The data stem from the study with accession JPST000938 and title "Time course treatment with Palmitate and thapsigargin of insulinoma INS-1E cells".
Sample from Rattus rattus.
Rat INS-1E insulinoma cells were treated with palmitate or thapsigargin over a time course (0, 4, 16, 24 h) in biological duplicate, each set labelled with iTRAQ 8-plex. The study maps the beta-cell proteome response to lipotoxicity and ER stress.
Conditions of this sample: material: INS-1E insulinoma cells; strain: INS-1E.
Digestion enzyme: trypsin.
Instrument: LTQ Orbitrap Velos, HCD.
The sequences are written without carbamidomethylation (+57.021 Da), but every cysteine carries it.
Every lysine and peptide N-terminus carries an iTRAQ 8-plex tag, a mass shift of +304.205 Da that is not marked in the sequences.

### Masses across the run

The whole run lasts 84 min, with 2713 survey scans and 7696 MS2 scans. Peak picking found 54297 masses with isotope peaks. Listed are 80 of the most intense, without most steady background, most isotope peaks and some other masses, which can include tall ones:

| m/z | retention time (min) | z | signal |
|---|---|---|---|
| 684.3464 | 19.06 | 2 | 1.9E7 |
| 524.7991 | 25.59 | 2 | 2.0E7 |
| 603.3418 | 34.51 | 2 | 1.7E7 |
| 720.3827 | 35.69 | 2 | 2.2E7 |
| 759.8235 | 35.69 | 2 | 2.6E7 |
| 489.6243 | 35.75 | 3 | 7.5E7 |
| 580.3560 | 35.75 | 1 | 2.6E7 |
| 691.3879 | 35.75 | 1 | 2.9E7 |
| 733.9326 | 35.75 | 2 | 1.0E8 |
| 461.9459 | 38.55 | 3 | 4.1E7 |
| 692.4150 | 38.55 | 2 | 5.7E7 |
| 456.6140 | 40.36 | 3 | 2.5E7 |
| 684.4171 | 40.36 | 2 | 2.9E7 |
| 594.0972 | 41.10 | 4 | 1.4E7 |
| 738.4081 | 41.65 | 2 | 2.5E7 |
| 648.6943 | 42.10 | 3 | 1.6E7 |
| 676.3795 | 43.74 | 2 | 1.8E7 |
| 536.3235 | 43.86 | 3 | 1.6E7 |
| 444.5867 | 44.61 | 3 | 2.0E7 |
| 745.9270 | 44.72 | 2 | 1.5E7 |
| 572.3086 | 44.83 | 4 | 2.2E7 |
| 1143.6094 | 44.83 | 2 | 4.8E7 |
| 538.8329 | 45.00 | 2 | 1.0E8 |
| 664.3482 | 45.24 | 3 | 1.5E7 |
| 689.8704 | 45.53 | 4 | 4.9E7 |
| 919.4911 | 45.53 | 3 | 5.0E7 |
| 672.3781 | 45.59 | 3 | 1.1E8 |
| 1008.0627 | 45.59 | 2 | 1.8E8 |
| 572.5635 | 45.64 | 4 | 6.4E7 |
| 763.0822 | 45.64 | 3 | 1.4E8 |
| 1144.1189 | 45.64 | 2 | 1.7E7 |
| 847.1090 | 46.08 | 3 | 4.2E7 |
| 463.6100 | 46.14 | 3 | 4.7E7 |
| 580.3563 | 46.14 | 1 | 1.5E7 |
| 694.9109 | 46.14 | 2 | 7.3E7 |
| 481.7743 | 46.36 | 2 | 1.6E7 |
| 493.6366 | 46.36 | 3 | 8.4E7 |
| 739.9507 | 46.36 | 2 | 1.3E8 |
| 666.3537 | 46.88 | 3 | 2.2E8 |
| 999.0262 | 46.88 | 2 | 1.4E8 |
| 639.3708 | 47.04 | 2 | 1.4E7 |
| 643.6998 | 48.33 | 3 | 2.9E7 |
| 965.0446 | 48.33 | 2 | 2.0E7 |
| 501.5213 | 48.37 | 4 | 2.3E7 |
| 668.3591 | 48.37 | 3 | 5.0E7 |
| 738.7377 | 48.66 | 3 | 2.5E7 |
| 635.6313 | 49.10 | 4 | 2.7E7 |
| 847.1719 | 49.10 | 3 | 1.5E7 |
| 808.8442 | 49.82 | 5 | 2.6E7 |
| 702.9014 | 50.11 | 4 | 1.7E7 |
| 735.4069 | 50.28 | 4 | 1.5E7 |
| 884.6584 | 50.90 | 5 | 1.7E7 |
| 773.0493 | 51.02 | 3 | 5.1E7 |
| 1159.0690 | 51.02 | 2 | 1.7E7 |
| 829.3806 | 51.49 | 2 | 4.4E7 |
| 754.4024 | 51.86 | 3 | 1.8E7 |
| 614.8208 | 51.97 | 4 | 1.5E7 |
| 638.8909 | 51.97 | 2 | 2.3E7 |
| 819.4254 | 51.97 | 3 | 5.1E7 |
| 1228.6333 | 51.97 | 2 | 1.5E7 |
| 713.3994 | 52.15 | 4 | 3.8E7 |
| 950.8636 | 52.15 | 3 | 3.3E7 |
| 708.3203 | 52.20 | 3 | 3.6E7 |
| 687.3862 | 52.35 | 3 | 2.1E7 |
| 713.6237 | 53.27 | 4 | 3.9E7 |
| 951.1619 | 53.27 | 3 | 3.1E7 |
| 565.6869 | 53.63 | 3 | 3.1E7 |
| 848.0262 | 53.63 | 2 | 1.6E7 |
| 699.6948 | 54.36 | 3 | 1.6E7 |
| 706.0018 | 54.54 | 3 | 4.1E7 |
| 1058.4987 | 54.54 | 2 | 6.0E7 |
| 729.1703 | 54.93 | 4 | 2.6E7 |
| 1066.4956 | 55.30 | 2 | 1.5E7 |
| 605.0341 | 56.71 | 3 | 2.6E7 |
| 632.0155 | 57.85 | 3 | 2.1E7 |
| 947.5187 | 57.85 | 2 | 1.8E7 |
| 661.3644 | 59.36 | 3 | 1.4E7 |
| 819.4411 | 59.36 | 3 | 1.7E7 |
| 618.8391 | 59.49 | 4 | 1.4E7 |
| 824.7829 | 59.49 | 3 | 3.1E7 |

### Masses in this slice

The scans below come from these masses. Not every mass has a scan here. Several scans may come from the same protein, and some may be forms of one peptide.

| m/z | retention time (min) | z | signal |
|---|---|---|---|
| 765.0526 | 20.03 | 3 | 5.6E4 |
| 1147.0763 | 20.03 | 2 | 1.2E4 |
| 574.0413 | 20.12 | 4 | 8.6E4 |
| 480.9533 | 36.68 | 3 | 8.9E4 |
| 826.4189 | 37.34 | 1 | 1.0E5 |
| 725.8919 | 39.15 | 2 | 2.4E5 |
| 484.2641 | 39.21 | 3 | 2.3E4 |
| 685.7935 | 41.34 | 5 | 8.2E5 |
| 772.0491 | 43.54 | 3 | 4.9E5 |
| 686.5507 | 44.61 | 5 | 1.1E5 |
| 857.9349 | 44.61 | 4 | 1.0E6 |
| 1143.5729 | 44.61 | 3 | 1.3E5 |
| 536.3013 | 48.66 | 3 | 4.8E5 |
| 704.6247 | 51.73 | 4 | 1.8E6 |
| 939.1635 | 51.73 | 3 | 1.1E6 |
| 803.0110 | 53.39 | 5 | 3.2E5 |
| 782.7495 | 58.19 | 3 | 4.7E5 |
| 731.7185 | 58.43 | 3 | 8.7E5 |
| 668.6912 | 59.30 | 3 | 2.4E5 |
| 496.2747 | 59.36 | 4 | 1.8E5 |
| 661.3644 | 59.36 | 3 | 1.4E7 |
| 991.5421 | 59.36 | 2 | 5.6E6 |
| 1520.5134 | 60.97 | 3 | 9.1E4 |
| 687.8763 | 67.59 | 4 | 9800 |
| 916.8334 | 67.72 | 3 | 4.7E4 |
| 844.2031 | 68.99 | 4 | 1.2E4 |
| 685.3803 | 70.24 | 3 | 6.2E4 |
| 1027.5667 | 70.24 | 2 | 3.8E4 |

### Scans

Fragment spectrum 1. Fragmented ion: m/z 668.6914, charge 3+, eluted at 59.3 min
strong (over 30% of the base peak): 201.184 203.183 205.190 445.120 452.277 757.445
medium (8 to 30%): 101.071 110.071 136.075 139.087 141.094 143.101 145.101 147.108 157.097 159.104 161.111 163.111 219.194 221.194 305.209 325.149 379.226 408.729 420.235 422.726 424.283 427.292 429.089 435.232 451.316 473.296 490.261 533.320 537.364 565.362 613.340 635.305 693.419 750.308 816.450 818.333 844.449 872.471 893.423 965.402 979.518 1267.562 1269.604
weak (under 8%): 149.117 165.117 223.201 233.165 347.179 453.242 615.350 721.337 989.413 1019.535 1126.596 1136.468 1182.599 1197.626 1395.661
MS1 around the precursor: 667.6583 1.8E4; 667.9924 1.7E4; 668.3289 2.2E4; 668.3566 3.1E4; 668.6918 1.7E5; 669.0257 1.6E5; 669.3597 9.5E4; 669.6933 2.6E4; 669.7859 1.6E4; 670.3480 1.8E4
Best match: FLQEYFDGNLK with a sodium ion in place of a proton (+21.982 Da); the site is not settled
Certainty: strong, 90%
Source protein: Protein disulfide-isomerase A3 (Pdia3, P11598, Rattus norvegicus)
Peak labels:
452.277 b1
136.075 Imm-Y
451.316 y1
424.283 a1
565.362 b2
1269.604 b7
305.209 tag ion
872.471 y5
693.419 b3
101.071 Imm-Q
537.364 a2
1182.599 y7
1019.535 y6

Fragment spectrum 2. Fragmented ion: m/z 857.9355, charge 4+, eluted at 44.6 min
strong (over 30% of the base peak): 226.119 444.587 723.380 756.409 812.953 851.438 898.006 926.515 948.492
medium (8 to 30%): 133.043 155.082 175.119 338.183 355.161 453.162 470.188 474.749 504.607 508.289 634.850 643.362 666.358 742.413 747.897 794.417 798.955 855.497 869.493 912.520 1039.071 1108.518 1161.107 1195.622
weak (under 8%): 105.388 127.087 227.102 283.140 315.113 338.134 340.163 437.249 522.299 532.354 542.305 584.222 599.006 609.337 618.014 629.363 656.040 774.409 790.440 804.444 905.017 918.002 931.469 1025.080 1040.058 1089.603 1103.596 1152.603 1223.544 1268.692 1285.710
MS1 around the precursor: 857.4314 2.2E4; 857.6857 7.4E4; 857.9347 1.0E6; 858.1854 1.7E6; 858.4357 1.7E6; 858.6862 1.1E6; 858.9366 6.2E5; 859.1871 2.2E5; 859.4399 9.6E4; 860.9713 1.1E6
Best match: ARPREELEPELLGGPQEDCPGAGGTAVYR
Certainty: very strong, 99%
Source protein: Low-density lipoprotein receptor-related protein 11 (Lrp11, F1M753, Rattus norvegicus)
Peak labels:
948.492 y10
926.515 b14++
723.380 y7
756.409 b10++
851.438 y9
812.953 b11++
898.006 b13++
226.119 int PQ
869.493 b12++
643.362 b8++
474.749 y10++
1161.107 b18++
794.417 y8
155.082 int GP
666.358 y6
747.897 b10-NH3++
175.119 y1
1108.518 y11
133.043 Imm-C(cam)
470.188 int PQED
1039.071 b16++
504.607 b10+++
338.183 y2
634.850 b8-NH3++
508.289 y4
355.161 int PQE
804.444 b11-NH3++
1103.596 b17++
542.305 b11+++
918.002 b14-NH3++
774.409 b18+++
599.006 b13+++
283.140 int GPQ
127.087 int GP-CO
1152.603 b18-NH3++
522.299 b6++
609.337 y5
1268.692 b8-NH3
618.014 b14+++
931.469 y10-NH3
1223.544 y12
315.113 int CPG
437.249 y3
1285.710 b8
340.163 int GGPQ
227.102 int EP
532.354 b2

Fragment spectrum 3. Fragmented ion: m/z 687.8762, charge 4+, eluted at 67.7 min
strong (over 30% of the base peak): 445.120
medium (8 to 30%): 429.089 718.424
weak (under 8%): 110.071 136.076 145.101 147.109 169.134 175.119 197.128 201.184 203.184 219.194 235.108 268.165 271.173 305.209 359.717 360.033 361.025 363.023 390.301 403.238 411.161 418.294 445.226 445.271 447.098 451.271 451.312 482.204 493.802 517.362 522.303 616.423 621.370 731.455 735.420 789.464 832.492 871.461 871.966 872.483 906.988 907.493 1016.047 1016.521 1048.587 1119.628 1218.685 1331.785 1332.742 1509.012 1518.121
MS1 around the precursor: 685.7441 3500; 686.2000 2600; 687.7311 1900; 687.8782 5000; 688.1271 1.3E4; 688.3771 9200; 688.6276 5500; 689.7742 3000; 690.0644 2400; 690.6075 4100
Best match: IVVDTSEAVIHSADAFAPVAYLR
Certainty: very strong, 99%
Source protein: Diphthine--ammonia ligase (Dph6, Q5M9F5, Rattus norvegicus)
Peak labels:
718.424 y6
418.294 b1
522.303 y4
517.362 b2
110.071 Imm-H
871.966 b14++ iso1
621.370 y5
175.119 y1
359.717 y6++
871.461 b14++
731.455 b4
136.076 Imm-Y
789.464 y7
1119.628 b8
1218.685 b9
907.493 b15++ iso1
305.209 tag ion
268.165 int APV
451.271 y3
616.423 b3
411.161 int HSAD
906.988 b15++
1048.587 b7
1016.047 b17++
832.492 b5
1331.785 b10
390.301 a1
271.173 y2-NH3

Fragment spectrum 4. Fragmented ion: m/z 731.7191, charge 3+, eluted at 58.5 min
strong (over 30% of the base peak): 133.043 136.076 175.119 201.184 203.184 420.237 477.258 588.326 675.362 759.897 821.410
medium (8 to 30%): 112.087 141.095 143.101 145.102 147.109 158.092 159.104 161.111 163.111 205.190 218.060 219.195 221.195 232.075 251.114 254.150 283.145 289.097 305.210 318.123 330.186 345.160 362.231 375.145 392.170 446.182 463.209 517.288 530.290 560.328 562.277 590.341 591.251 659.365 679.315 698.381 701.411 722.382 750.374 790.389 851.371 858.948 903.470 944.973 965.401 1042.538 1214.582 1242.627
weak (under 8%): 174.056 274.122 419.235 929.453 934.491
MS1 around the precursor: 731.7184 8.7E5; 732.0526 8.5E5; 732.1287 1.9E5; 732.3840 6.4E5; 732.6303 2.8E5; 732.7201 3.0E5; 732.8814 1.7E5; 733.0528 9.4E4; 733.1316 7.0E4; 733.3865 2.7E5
Best match: GDLCALAERLDIVAGCR
Certainty: very strong, 99%
Source protein: Biogenesis of lysosome-related organelles complex 1 subunit 3 (Bloc1s3, D4A3V6, Rattus norvegicus)
Peak labels:
675.362 y6
477.258 b2
175.119 y1
133.043 Imm-C(cam)
759.897 b11++
821.410 b5
158.092 y1-NH3
790.389 y7
590.341 b3
1042.538 y9-NH3
318.123 y2-NH3
463.209 y4
858.948 y15++
562.277 y5
375.145 y3-NH3
446.182 y4-NH3
112.087 Imm-R-NH3
362.231 b1
750.374 b4
903.470 y8
218.060 int GC
345.160 int LCA
530.290 y9++
305.210 tag ion
392.170 y3
232.075 int CA
1242.627 y11-NH3
722.382 y13++
289.097 int AGC
934.491 b6
274.122 int LC

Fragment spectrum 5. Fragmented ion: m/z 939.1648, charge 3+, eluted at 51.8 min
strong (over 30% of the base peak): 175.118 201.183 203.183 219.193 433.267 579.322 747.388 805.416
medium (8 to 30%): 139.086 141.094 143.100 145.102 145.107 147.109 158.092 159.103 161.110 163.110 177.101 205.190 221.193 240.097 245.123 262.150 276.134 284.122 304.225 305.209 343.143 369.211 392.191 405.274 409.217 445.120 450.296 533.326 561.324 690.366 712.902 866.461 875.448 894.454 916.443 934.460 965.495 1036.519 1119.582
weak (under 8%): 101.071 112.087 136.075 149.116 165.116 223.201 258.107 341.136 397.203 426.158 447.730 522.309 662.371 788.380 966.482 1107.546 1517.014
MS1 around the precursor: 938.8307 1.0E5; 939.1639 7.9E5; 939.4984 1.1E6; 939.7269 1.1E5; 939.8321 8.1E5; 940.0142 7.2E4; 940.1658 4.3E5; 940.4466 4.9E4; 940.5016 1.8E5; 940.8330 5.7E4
Best match: QQEGFAAALGDGKEPEGIFSR
Certainty: very strong, 99%
Source protein: Large ribosomal subunit protein bL20m (Mrpl20, A6IUS6, Rattus norvegicus)
Peak labels:
805.416 y7
433.267 b1
579.322 y5
175.118 y1
747.388 b4
894.454 b5
965.495 b6
690.366 b3
561.324 b2
284.122 int PEG
1119.582 y19-NH3++
1036.519 b7
866.461 a5
305.209 tag ion
158.092 y1-NH3
405.274 a1
409.217 y3
245.123 y2-NH3
392.191 y3-NH3
240.097 int QE-H2O
262.150 y2
934.460 y8
916.443 y8-H2O
276.134 int GFA
533.326 a2
112.087 Imm-R-NH3
662.371 a3
397.203 int PEGI
966.482 b6 iso1
522.309 y4
101.071 Imm-Q
788.380 y7-NH3
258.107 int QE

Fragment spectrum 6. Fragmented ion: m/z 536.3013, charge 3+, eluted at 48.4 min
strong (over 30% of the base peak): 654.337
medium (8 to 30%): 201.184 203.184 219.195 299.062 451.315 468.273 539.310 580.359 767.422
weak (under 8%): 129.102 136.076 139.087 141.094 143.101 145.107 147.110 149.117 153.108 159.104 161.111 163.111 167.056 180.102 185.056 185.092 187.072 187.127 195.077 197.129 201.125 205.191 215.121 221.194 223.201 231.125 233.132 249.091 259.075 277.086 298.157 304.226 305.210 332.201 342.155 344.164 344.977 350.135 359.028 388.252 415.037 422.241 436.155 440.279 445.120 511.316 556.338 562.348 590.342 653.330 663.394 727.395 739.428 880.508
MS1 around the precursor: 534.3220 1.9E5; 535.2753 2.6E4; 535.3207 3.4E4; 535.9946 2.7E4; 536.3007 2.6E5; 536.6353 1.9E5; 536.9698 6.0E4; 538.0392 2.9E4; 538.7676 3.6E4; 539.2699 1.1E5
Best match: YADLLM[Oxidation]EK
Certainty: very strong, 99%
Source protein: Cell division cycle 5-like protein (Cdc5l, O08837, Rattus norvegicus)
Peak labels:
654.337 b3
468.273 b1
767.422 b4
451.315 y1
539.310 b2
580.359 y2
663.394 y3-CH4SO
440.279 a1
305.210 tag ion
739.428 a4
562.348 y2-H2O
136.076 Imm-Y
880.508 b5
249.091 int M[Oxidation]E-CO
259.075 int M[Oxidation]E-H2O
727.395 y3
187.072 int AD
277.086 int M[Oxidation]E
511.316 a2

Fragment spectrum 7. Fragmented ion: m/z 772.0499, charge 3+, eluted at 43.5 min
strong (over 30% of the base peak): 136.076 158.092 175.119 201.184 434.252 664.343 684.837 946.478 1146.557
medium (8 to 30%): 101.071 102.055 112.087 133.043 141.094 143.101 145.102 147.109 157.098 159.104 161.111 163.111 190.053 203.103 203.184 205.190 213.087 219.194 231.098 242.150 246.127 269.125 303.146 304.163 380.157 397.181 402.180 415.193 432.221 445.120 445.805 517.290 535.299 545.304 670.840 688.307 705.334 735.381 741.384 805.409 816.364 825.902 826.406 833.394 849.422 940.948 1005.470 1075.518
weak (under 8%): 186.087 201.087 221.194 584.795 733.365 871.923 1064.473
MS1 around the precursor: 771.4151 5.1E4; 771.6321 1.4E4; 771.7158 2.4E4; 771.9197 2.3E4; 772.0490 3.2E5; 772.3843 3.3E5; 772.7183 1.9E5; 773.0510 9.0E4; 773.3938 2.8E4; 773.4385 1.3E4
Best match: ETEANYRAEIQCLQER
Certainty: very strong, 99%
Source protein: A-kinase anchoring protein 9 (Akap9, A0A0G2K548, Rattus norvegicus)
Peak labels:
175.119 y1
434.252 b1
136.076 Imm-Y
684.837 b9++
1146.557 y9
946.478 y7
664.343 b3
158.092 y1-NH3
705.334 y5
833.394 y6
849.422 b5
1075.518 y8
102.055 Imm-E
112.087 Imm-R-NH3
826.406 y13++ iso1
101.071 Imm-Q
735.381 b4
535.299 b2
402.180 int IQC
133.043 Imm-C(cam)
825.902 y13++
741.384 b10++
545.304 y4
805.409 b11++
304.163 y2
242.150 int IQ
213.087 int TE-H2O
816.364 y6-NH3
231.098 int TE
940.948 y15++
432.221 y3
517.290 b2-H2O
415.193 y3-NH3
688.307 y5-NH3
203.103 int TE-CO
201.087 int EA
186.087 int AN
584.795 b7++
733.365 y11++

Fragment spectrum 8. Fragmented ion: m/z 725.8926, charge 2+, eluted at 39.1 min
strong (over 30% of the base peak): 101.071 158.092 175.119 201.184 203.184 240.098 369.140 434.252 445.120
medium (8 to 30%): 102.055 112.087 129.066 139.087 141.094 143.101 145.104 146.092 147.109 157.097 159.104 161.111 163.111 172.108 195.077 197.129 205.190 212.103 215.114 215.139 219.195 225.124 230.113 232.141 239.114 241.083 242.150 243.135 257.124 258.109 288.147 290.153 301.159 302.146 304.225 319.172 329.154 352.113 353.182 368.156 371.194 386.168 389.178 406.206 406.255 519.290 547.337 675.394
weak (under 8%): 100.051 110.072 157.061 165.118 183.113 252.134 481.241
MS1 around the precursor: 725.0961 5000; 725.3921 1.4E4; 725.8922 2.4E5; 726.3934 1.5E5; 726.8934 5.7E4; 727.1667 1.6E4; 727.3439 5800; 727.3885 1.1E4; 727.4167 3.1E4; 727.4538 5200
Best match: EIQQELSSGR
Certainty: very strong, 99%
Source protein: Protein SON (Son, F1MAQ7, Rattus norvegicus)
Peak labels:
434.252 b1
158.092 y1-NH3
175.119 y1
101.071 Imm-Q
353.182 int QEL-H2O
519.290 y5
112.087 Imm-R-NH3
215.114 y2-NH3
406.206 y4
368.156 int QQE-H2O
102.055 Imm-E
547.337 b2
302.146 y3-NH3
232.141 y2
301.159 y3-H2O
406.255 a1
386.168 int QQE
319.172 y3
371.194 int QEL
675.394 b3
389.178 y4-NH3

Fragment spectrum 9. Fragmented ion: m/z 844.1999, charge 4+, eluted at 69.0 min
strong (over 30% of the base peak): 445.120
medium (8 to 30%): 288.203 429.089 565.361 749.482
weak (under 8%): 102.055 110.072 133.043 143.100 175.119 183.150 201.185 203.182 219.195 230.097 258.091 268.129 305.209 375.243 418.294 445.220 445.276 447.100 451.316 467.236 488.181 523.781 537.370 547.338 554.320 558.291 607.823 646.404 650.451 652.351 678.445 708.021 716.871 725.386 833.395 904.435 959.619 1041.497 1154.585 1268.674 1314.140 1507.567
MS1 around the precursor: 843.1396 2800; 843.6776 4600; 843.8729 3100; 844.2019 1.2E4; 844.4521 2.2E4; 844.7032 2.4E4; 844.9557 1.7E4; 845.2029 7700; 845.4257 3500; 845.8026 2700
Best match: LFLAPLPCTEFSLGQQLLHATAEEDLR
Certainty: strong, 90%
Source protein: ArfGAP with GTPase domain, ankyrin repeat and PH domain 1 (Agap1, A0A8I6AWZ3, Rattus norvegicus)
Peak labels:
749.482 b4
565.361 b2
288.203 y2
678.445 b3
418.294 b1
959.619 b6
1041.497 y9
110.072 Imm-H
904.435 y8
833.395 y7
175.119 y1
1154.585 y10
537.370 a2
305.209 tag ion
650.451 a3
102.055 Imm-E
133.043 Imm-C(cam)
488.181 int PCTE

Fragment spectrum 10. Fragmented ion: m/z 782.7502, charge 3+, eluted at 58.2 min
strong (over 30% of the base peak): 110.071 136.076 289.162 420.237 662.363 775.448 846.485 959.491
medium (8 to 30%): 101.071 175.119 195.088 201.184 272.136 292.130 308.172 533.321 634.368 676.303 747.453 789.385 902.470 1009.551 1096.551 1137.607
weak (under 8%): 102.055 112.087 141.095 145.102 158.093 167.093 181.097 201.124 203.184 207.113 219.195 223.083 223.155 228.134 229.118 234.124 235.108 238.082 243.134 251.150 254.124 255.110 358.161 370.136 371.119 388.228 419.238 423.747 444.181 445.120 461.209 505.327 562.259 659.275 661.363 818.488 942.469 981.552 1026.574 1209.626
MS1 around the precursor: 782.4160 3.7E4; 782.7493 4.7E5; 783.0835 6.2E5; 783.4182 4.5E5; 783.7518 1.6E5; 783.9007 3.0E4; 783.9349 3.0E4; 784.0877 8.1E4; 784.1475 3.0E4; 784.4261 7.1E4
Best match: DLELAYQLHGLLNTGDNR
Certainty: very strong, 99%
Source protein: Small ribosomal subunit protein mS39 (Ptcd3, A0A8I6ANU2, Rattus norvegicus)
Peak labels:
662.363 b3
110.071 Imm-H
289.162 y2
136.076 Imm-Y
420.237 b1
846.485 b5
775.448 b4
959.491 y9
272.136 y2-NH3
533.321 b2
195.088 int HG
175.119 y1
308.172 int LHG
789.385 y7
1009.551 b6
1096.551 y10
101.071 Imm-Q
292.130 int YQ
634.368 a3
676.303 y6
1137.607 b7
747.453 a4
902.470 y8
207.113 int AY-CO
251.150 int LH
158.093 y1-NH3
505.327 a2
659.275 y6-NH3
562.259 y5
243.134 int LE
942.469 y9-NH3
444.181 y4-NH3
1209.626 y11
818.488 a5
461.209 y4
112.087 Imm-R-NH3
981.552 a6
223.155 int LH-CO
235.108 int AY
167.093 int HG-CO
228.134 int LN
102.055 Imm-E

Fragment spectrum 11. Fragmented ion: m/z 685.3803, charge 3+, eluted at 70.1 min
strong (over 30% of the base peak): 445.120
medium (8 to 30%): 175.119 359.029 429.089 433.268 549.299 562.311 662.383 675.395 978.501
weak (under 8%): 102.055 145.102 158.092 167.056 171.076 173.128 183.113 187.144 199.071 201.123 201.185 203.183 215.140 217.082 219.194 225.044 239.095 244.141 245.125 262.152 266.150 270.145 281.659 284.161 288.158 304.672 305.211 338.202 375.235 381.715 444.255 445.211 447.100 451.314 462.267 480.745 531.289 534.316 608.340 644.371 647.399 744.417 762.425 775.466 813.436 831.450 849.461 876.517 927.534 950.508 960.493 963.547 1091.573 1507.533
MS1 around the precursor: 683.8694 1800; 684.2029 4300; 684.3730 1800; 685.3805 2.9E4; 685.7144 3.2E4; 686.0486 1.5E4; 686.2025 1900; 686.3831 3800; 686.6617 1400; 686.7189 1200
Best match: QELSSELSTLLSSLSR
Certainty: very strong, 99%
Source protein: Nucleoporin NUP188 (Nup188, F1LRC6, Rattus norvegicus)
Peak labels:
562.311 b2
549.299 y5
433.268 b1
662.383 y6
978.501 b6
675.395 b3
175.119 y1
831.450 b5-H2O
462.267 y4
102.055 Imm-E
775.466 y7
762.425 b4
963.547 y9
270.145 int LSS-H2O
245.125 y2-NH3
744.417 b4-H2O
201.123 int LS
199.071 int SE-H2O
960.493 b6-H2O
158.092 y1-NH3
876.517 y8
849.461 b5
644.371 y6-H2O
215.140 int TL
173.128 int LS-CO
217.082 int SE
187.144 int TL-CO
534.316 a2
950.508 a6
531.289 y5-H2O
266.150 y5-H2O++
262.152 y2
244.141 y2-H2O
305.211 tag ion
183.113 int LS-H2O
647.399 a3
444.255 y4-H2O
288.158 int LSS
375.235 y3

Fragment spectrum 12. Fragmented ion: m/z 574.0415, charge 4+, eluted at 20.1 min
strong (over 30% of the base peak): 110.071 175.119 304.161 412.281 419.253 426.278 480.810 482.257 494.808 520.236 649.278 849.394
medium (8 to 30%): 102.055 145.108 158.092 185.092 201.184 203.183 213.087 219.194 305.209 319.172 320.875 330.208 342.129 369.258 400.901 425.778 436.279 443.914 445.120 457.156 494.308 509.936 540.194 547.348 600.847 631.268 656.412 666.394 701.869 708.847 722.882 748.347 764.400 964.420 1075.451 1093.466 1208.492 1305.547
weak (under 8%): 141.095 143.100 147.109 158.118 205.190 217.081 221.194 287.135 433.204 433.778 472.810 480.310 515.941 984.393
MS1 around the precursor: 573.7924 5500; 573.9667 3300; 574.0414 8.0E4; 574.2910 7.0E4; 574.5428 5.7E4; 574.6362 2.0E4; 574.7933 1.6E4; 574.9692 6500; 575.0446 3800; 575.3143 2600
Best match: NKHPDEDTVESEER
Certainty: very strong, 99%
Source protein: Protein phosphatase 4, regulatory subunit 2 (Ppp4r2, D4A8H5, Rattus norvegicus)
Peak labels:
426.278 b2++
494.808 b3++
649.278 y5
110.071 Imm-H
520.236 y4
304.161 y2
175.119 y1
482.257 b7+++
849.394 y7
419.253 b1
213.087 int PD
400.901 b5+++
457.156 int PDED
748.347 y6
722.882 b7++
1093.466 y9
964.420 y8
1208.492 y10
342.129 int PDE
185.092 int PD-CO
631.268 y5-H2O
764.400 b8-H2O++
305.209 tag ion
600.847 b5++
102.055 Imm-E
1305.547 y11
330.208 b3+++
443.914 b6+++
158.092 y1-NH3
1075.451 y9-H2O
217.081 int DT
433.204 y3
515.941 b8+++
287.135 y2-NH3

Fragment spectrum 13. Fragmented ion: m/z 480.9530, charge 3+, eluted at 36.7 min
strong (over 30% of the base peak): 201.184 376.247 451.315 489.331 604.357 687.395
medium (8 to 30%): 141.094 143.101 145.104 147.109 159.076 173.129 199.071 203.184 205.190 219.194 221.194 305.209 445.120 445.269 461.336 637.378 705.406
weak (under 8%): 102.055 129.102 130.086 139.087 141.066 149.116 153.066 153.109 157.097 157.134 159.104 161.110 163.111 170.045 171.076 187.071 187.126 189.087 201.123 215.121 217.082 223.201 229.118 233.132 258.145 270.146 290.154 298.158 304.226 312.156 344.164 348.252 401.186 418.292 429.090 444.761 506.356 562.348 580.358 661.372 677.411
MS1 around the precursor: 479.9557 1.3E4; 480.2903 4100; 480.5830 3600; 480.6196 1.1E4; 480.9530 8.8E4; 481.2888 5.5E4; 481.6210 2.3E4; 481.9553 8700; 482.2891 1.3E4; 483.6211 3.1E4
Best match: ALDTVGEK
Certainty: very strong, 99%
Source protein: Protein UXT (Uxt, Q63ZY7, Rattus norvegicus)
Peak labels:
376.247 b1
604.357 b3
451.315 y1
489.331 b2
687.395 b4-H2O
637.378 y3
705.406 b4
305.209 tag ion
461.336 a2
159.076 int GE-CO
199.071 int DT-H2O
173.129 int TV-CO
102.055 Imm-E
348.252 a1
129.102 int VG-CO
229.118 int LD
677.411 a4
187.071 int GE
580.358 y2
217.082 int DT
562.348 y2-H2O
258.145 int TVG
157.097 int VG
201.123 int TV
189.087 int DT-CO

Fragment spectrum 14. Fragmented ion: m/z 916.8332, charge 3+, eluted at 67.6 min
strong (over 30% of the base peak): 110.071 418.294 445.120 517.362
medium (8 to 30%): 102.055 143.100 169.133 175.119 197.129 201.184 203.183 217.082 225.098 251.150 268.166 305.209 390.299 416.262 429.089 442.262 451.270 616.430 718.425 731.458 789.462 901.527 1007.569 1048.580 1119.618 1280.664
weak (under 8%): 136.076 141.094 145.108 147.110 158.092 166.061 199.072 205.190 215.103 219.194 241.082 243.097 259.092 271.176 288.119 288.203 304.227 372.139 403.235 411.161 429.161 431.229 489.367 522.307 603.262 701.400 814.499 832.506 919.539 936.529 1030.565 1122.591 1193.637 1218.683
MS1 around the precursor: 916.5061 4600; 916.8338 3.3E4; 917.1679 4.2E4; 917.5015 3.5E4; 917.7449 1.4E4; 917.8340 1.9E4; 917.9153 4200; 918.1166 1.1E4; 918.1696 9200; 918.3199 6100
The same neutral mass as scan 3, at another charge and at about the same time. Recurring here: that scan's b7, b8, b9, y1, y3, y4, y6 and y7.
Best match: IVVDTSEAVIHSADAFAPVAYLR
Certainty: very strong, 99%
Source protein: Diphthine--ammonia ligase (Dph6, Q5M9F5, Rattus norvegicus)
Peak labels:
110.071 Imm-H
418.294 b1
517.362 b2
1007.569 y9
731.458 b4
175.119 y1
616.430 b3
1119.618 b8
268.166 int APV
718.425 y6
102.055 Imm-E
1048.580 b7
1280.664 y12
225.098 int HS
305.209 tag ion
251.150 int IH
390.299 a1
451.270 y3
901.527 b6-H2O
789.462 y7
169.133 int PV-CO
197.129 int PV
217.082 int DT
936.529 y8
1193.637 y11
199.072 int DT-H2O
832.506 b5
1122.591 y10
411.161 int HSAD
431.229 int PVAY
136.076 Imm-Y
1030.565 b7-H2O
919.539 b6
288.119 int SEA
1218.683 b9
271.176 y2-NH3
701.400 y6-NH3
158.092 y1-NH3
288.203 y2
522.307 y4
814.499 b5-H2O
489.367 a2
215.103 int VD

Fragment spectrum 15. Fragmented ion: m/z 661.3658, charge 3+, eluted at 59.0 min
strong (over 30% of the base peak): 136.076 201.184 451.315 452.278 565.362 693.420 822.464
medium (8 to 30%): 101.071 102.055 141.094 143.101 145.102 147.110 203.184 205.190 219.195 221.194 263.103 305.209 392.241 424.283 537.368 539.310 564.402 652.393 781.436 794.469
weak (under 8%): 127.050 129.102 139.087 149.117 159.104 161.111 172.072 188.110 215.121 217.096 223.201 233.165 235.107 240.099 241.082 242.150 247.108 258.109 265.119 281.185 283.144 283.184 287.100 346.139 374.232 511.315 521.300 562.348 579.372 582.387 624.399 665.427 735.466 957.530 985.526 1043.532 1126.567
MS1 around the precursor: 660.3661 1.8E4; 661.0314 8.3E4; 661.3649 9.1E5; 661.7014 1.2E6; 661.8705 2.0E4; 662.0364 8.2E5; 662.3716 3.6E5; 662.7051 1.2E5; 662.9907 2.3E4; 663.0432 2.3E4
Relative to scan 1, the neutral mass is about 21.98 Da lighter. The peaks in common include scan 1's b1, b2, b3 and y1.
Best match: FLQEYFDGNLK
Certainty: very strong, 99%
Source protein: Protein disulfide-isomerase A3 (Pdia3, P11598, Rattus norvegicus)
Peak labels:
452.278 b1
136.076 Imm-Y
451.315 y1
565.362 b2
693.420 b3
822.464 b4
424.283 a1
305.209 tag ion
794.469 a4
537.368 a2
101.071 Imm-Q
102.055 Imm-E
263.103 int FD
564.402 y2
258.109 int QE
242.150 int LQ
985.526 b5
735.466 y4
665.427 a3
235.107 int FD-CO
287.100 int DGN
172.072 int GN
240.099 int QE-H2O
957.530 a5

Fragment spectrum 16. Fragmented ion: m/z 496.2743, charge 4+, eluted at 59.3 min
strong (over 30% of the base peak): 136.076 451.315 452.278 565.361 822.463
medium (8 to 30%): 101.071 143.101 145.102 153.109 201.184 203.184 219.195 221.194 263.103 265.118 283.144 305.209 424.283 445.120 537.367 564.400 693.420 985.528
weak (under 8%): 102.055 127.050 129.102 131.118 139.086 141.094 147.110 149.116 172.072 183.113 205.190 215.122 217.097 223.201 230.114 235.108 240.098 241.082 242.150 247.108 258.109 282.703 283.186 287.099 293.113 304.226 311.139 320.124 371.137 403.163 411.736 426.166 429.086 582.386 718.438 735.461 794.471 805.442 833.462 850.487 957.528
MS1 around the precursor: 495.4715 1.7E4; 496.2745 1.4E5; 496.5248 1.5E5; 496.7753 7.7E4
The same neutral mass as scan 15, at another charge and at about the same time. Shared peaks include that scan's b1, b2, b3, b4, b5, y1, y2 and y4.
Best match: FLQEYFDGNLK
Certainty: very strong, 99%
Source protein: Protein disulfide-isomerase A3 (Pdia3, P11598, Rattus norvegicus)
Peak labels:
452.278 b1
451.315 y1
136.076 Imm-Y
565.361 b2
822.463 b4
693.420 b3
424.283 a1
305.209 tag ion
283.144 int YF-CO
263.103 int FD
265.118 int EY-CO
101.071 Imm-Q
537.367 a2
985.528 b5
564.400 y2
258.109 int QE
242.150 int LQ
718.438 y4-NH3
102.055 Imm-E
172.072 int GN
320.124 int FDG
833.462 y5-NH3
287.099 int DGN
850.487 y5
235.108 int FD-CO
794.471 a4
293.113 int EY
735.461 y4
240.098 int QE-H2O
957.528 a5
282.703 y2++
311.139 int YF
805.442 b4-NH3
426.166 int YFD
230.114 int QE-CO

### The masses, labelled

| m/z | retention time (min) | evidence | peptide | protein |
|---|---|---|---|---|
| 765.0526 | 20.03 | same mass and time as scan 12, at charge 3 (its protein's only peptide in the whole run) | NKHPDEDTVESEER | Ppp4r2 (rests on one peptide) |
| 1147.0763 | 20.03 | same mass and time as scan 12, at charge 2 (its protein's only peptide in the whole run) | NKHPDEDTVESEER | Ppp4r2 (rests on one peptide) |
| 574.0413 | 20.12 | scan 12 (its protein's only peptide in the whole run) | NKHPDEDTVESEER | Ppp4r2 (rests on one peptide) |
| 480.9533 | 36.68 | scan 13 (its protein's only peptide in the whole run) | ALDTVGEK | Uxt (rests on one peptide) |
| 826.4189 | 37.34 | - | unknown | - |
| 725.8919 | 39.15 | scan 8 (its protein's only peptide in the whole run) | EIQQELSSGR | Son (rests on one peptide) |
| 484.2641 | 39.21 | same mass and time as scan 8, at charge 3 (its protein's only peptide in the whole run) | EIQQELSSGR | Son (rests on one peptide) |
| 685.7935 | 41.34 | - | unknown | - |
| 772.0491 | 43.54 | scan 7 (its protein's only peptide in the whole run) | ETEANYRAEIQCLQER | Akap9 (rests on one peptide) |
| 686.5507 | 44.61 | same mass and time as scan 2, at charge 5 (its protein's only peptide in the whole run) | ARPREELEPELLGGPQEDCPGAGGTAVYR | Lrp11 (rests on one peptide) |
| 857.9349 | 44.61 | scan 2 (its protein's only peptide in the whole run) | ARPREELEPELLGGPQEDCPGAGGTAVYR | Lrp11 (rests on one peptide) |
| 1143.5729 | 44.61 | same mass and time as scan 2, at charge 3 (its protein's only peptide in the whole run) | ARPREELEPELLGGPQEDCPGAGGTAVYR | Lrp11 (rests on one peptide) |
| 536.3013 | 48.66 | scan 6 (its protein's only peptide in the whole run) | YADLLM[Oxidation]EK | Cdc5l (rests on one peptide) |
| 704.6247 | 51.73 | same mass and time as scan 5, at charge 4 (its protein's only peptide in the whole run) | QQEGFAAALGDGKEPEGIFSR | Mrpl20 (rests on one peptide) |
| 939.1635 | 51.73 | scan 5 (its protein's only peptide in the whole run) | QQEGFAAALGDGKEPEGIFSR | Mrpl20 (rests on one peptide) |
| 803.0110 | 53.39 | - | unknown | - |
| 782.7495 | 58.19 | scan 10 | DLELAYQLHGLLNTGDNR | Ptcd3 |
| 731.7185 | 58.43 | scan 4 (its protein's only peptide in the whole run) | GDLCALAERLDIVAGCR | Bloc1s3 (rests on one peptide) |
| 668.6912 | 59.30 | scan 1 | FLQEYFDGNLK plus a sodium ion in place of a proton (+21.982 Da), site not determined | Pdia3 |
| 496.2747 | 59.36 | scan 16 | FLQEYFDGNLK | Pdia3 |
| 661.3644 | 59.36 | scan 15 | FLQEYFDGNLK | Pdia3 |
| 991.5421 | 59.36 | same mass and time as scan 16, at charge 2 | FLQEYFDGNLK | Pdia3 |
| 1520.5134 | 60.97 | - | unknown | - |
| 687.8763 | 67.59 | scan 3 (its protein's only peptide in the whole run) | IVVDTSEAVIHSADAFAPVAYLR | Dph6 (rests on one peptide) |
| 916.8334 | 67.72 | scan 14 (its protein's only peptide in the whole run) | IVVDTSEAVIHSADAFAPVAYLR | Dph6 (rests on one peptide) |
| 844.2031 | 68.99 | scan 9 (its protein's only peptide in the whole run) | LFLAPLPCTEFSLGQQLLHATAEEDLR | Agap1 (rests on one peptide) |
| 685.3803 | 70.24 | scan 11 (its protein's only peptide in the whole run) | QELSSELSTLLSSLSR | Nup188 (rests on one peptide) |
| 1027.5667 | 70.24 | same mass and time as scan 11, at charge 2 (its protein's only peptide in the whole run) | QELSSELSTLLSSLSR | Nup188 (rests on one peptide) |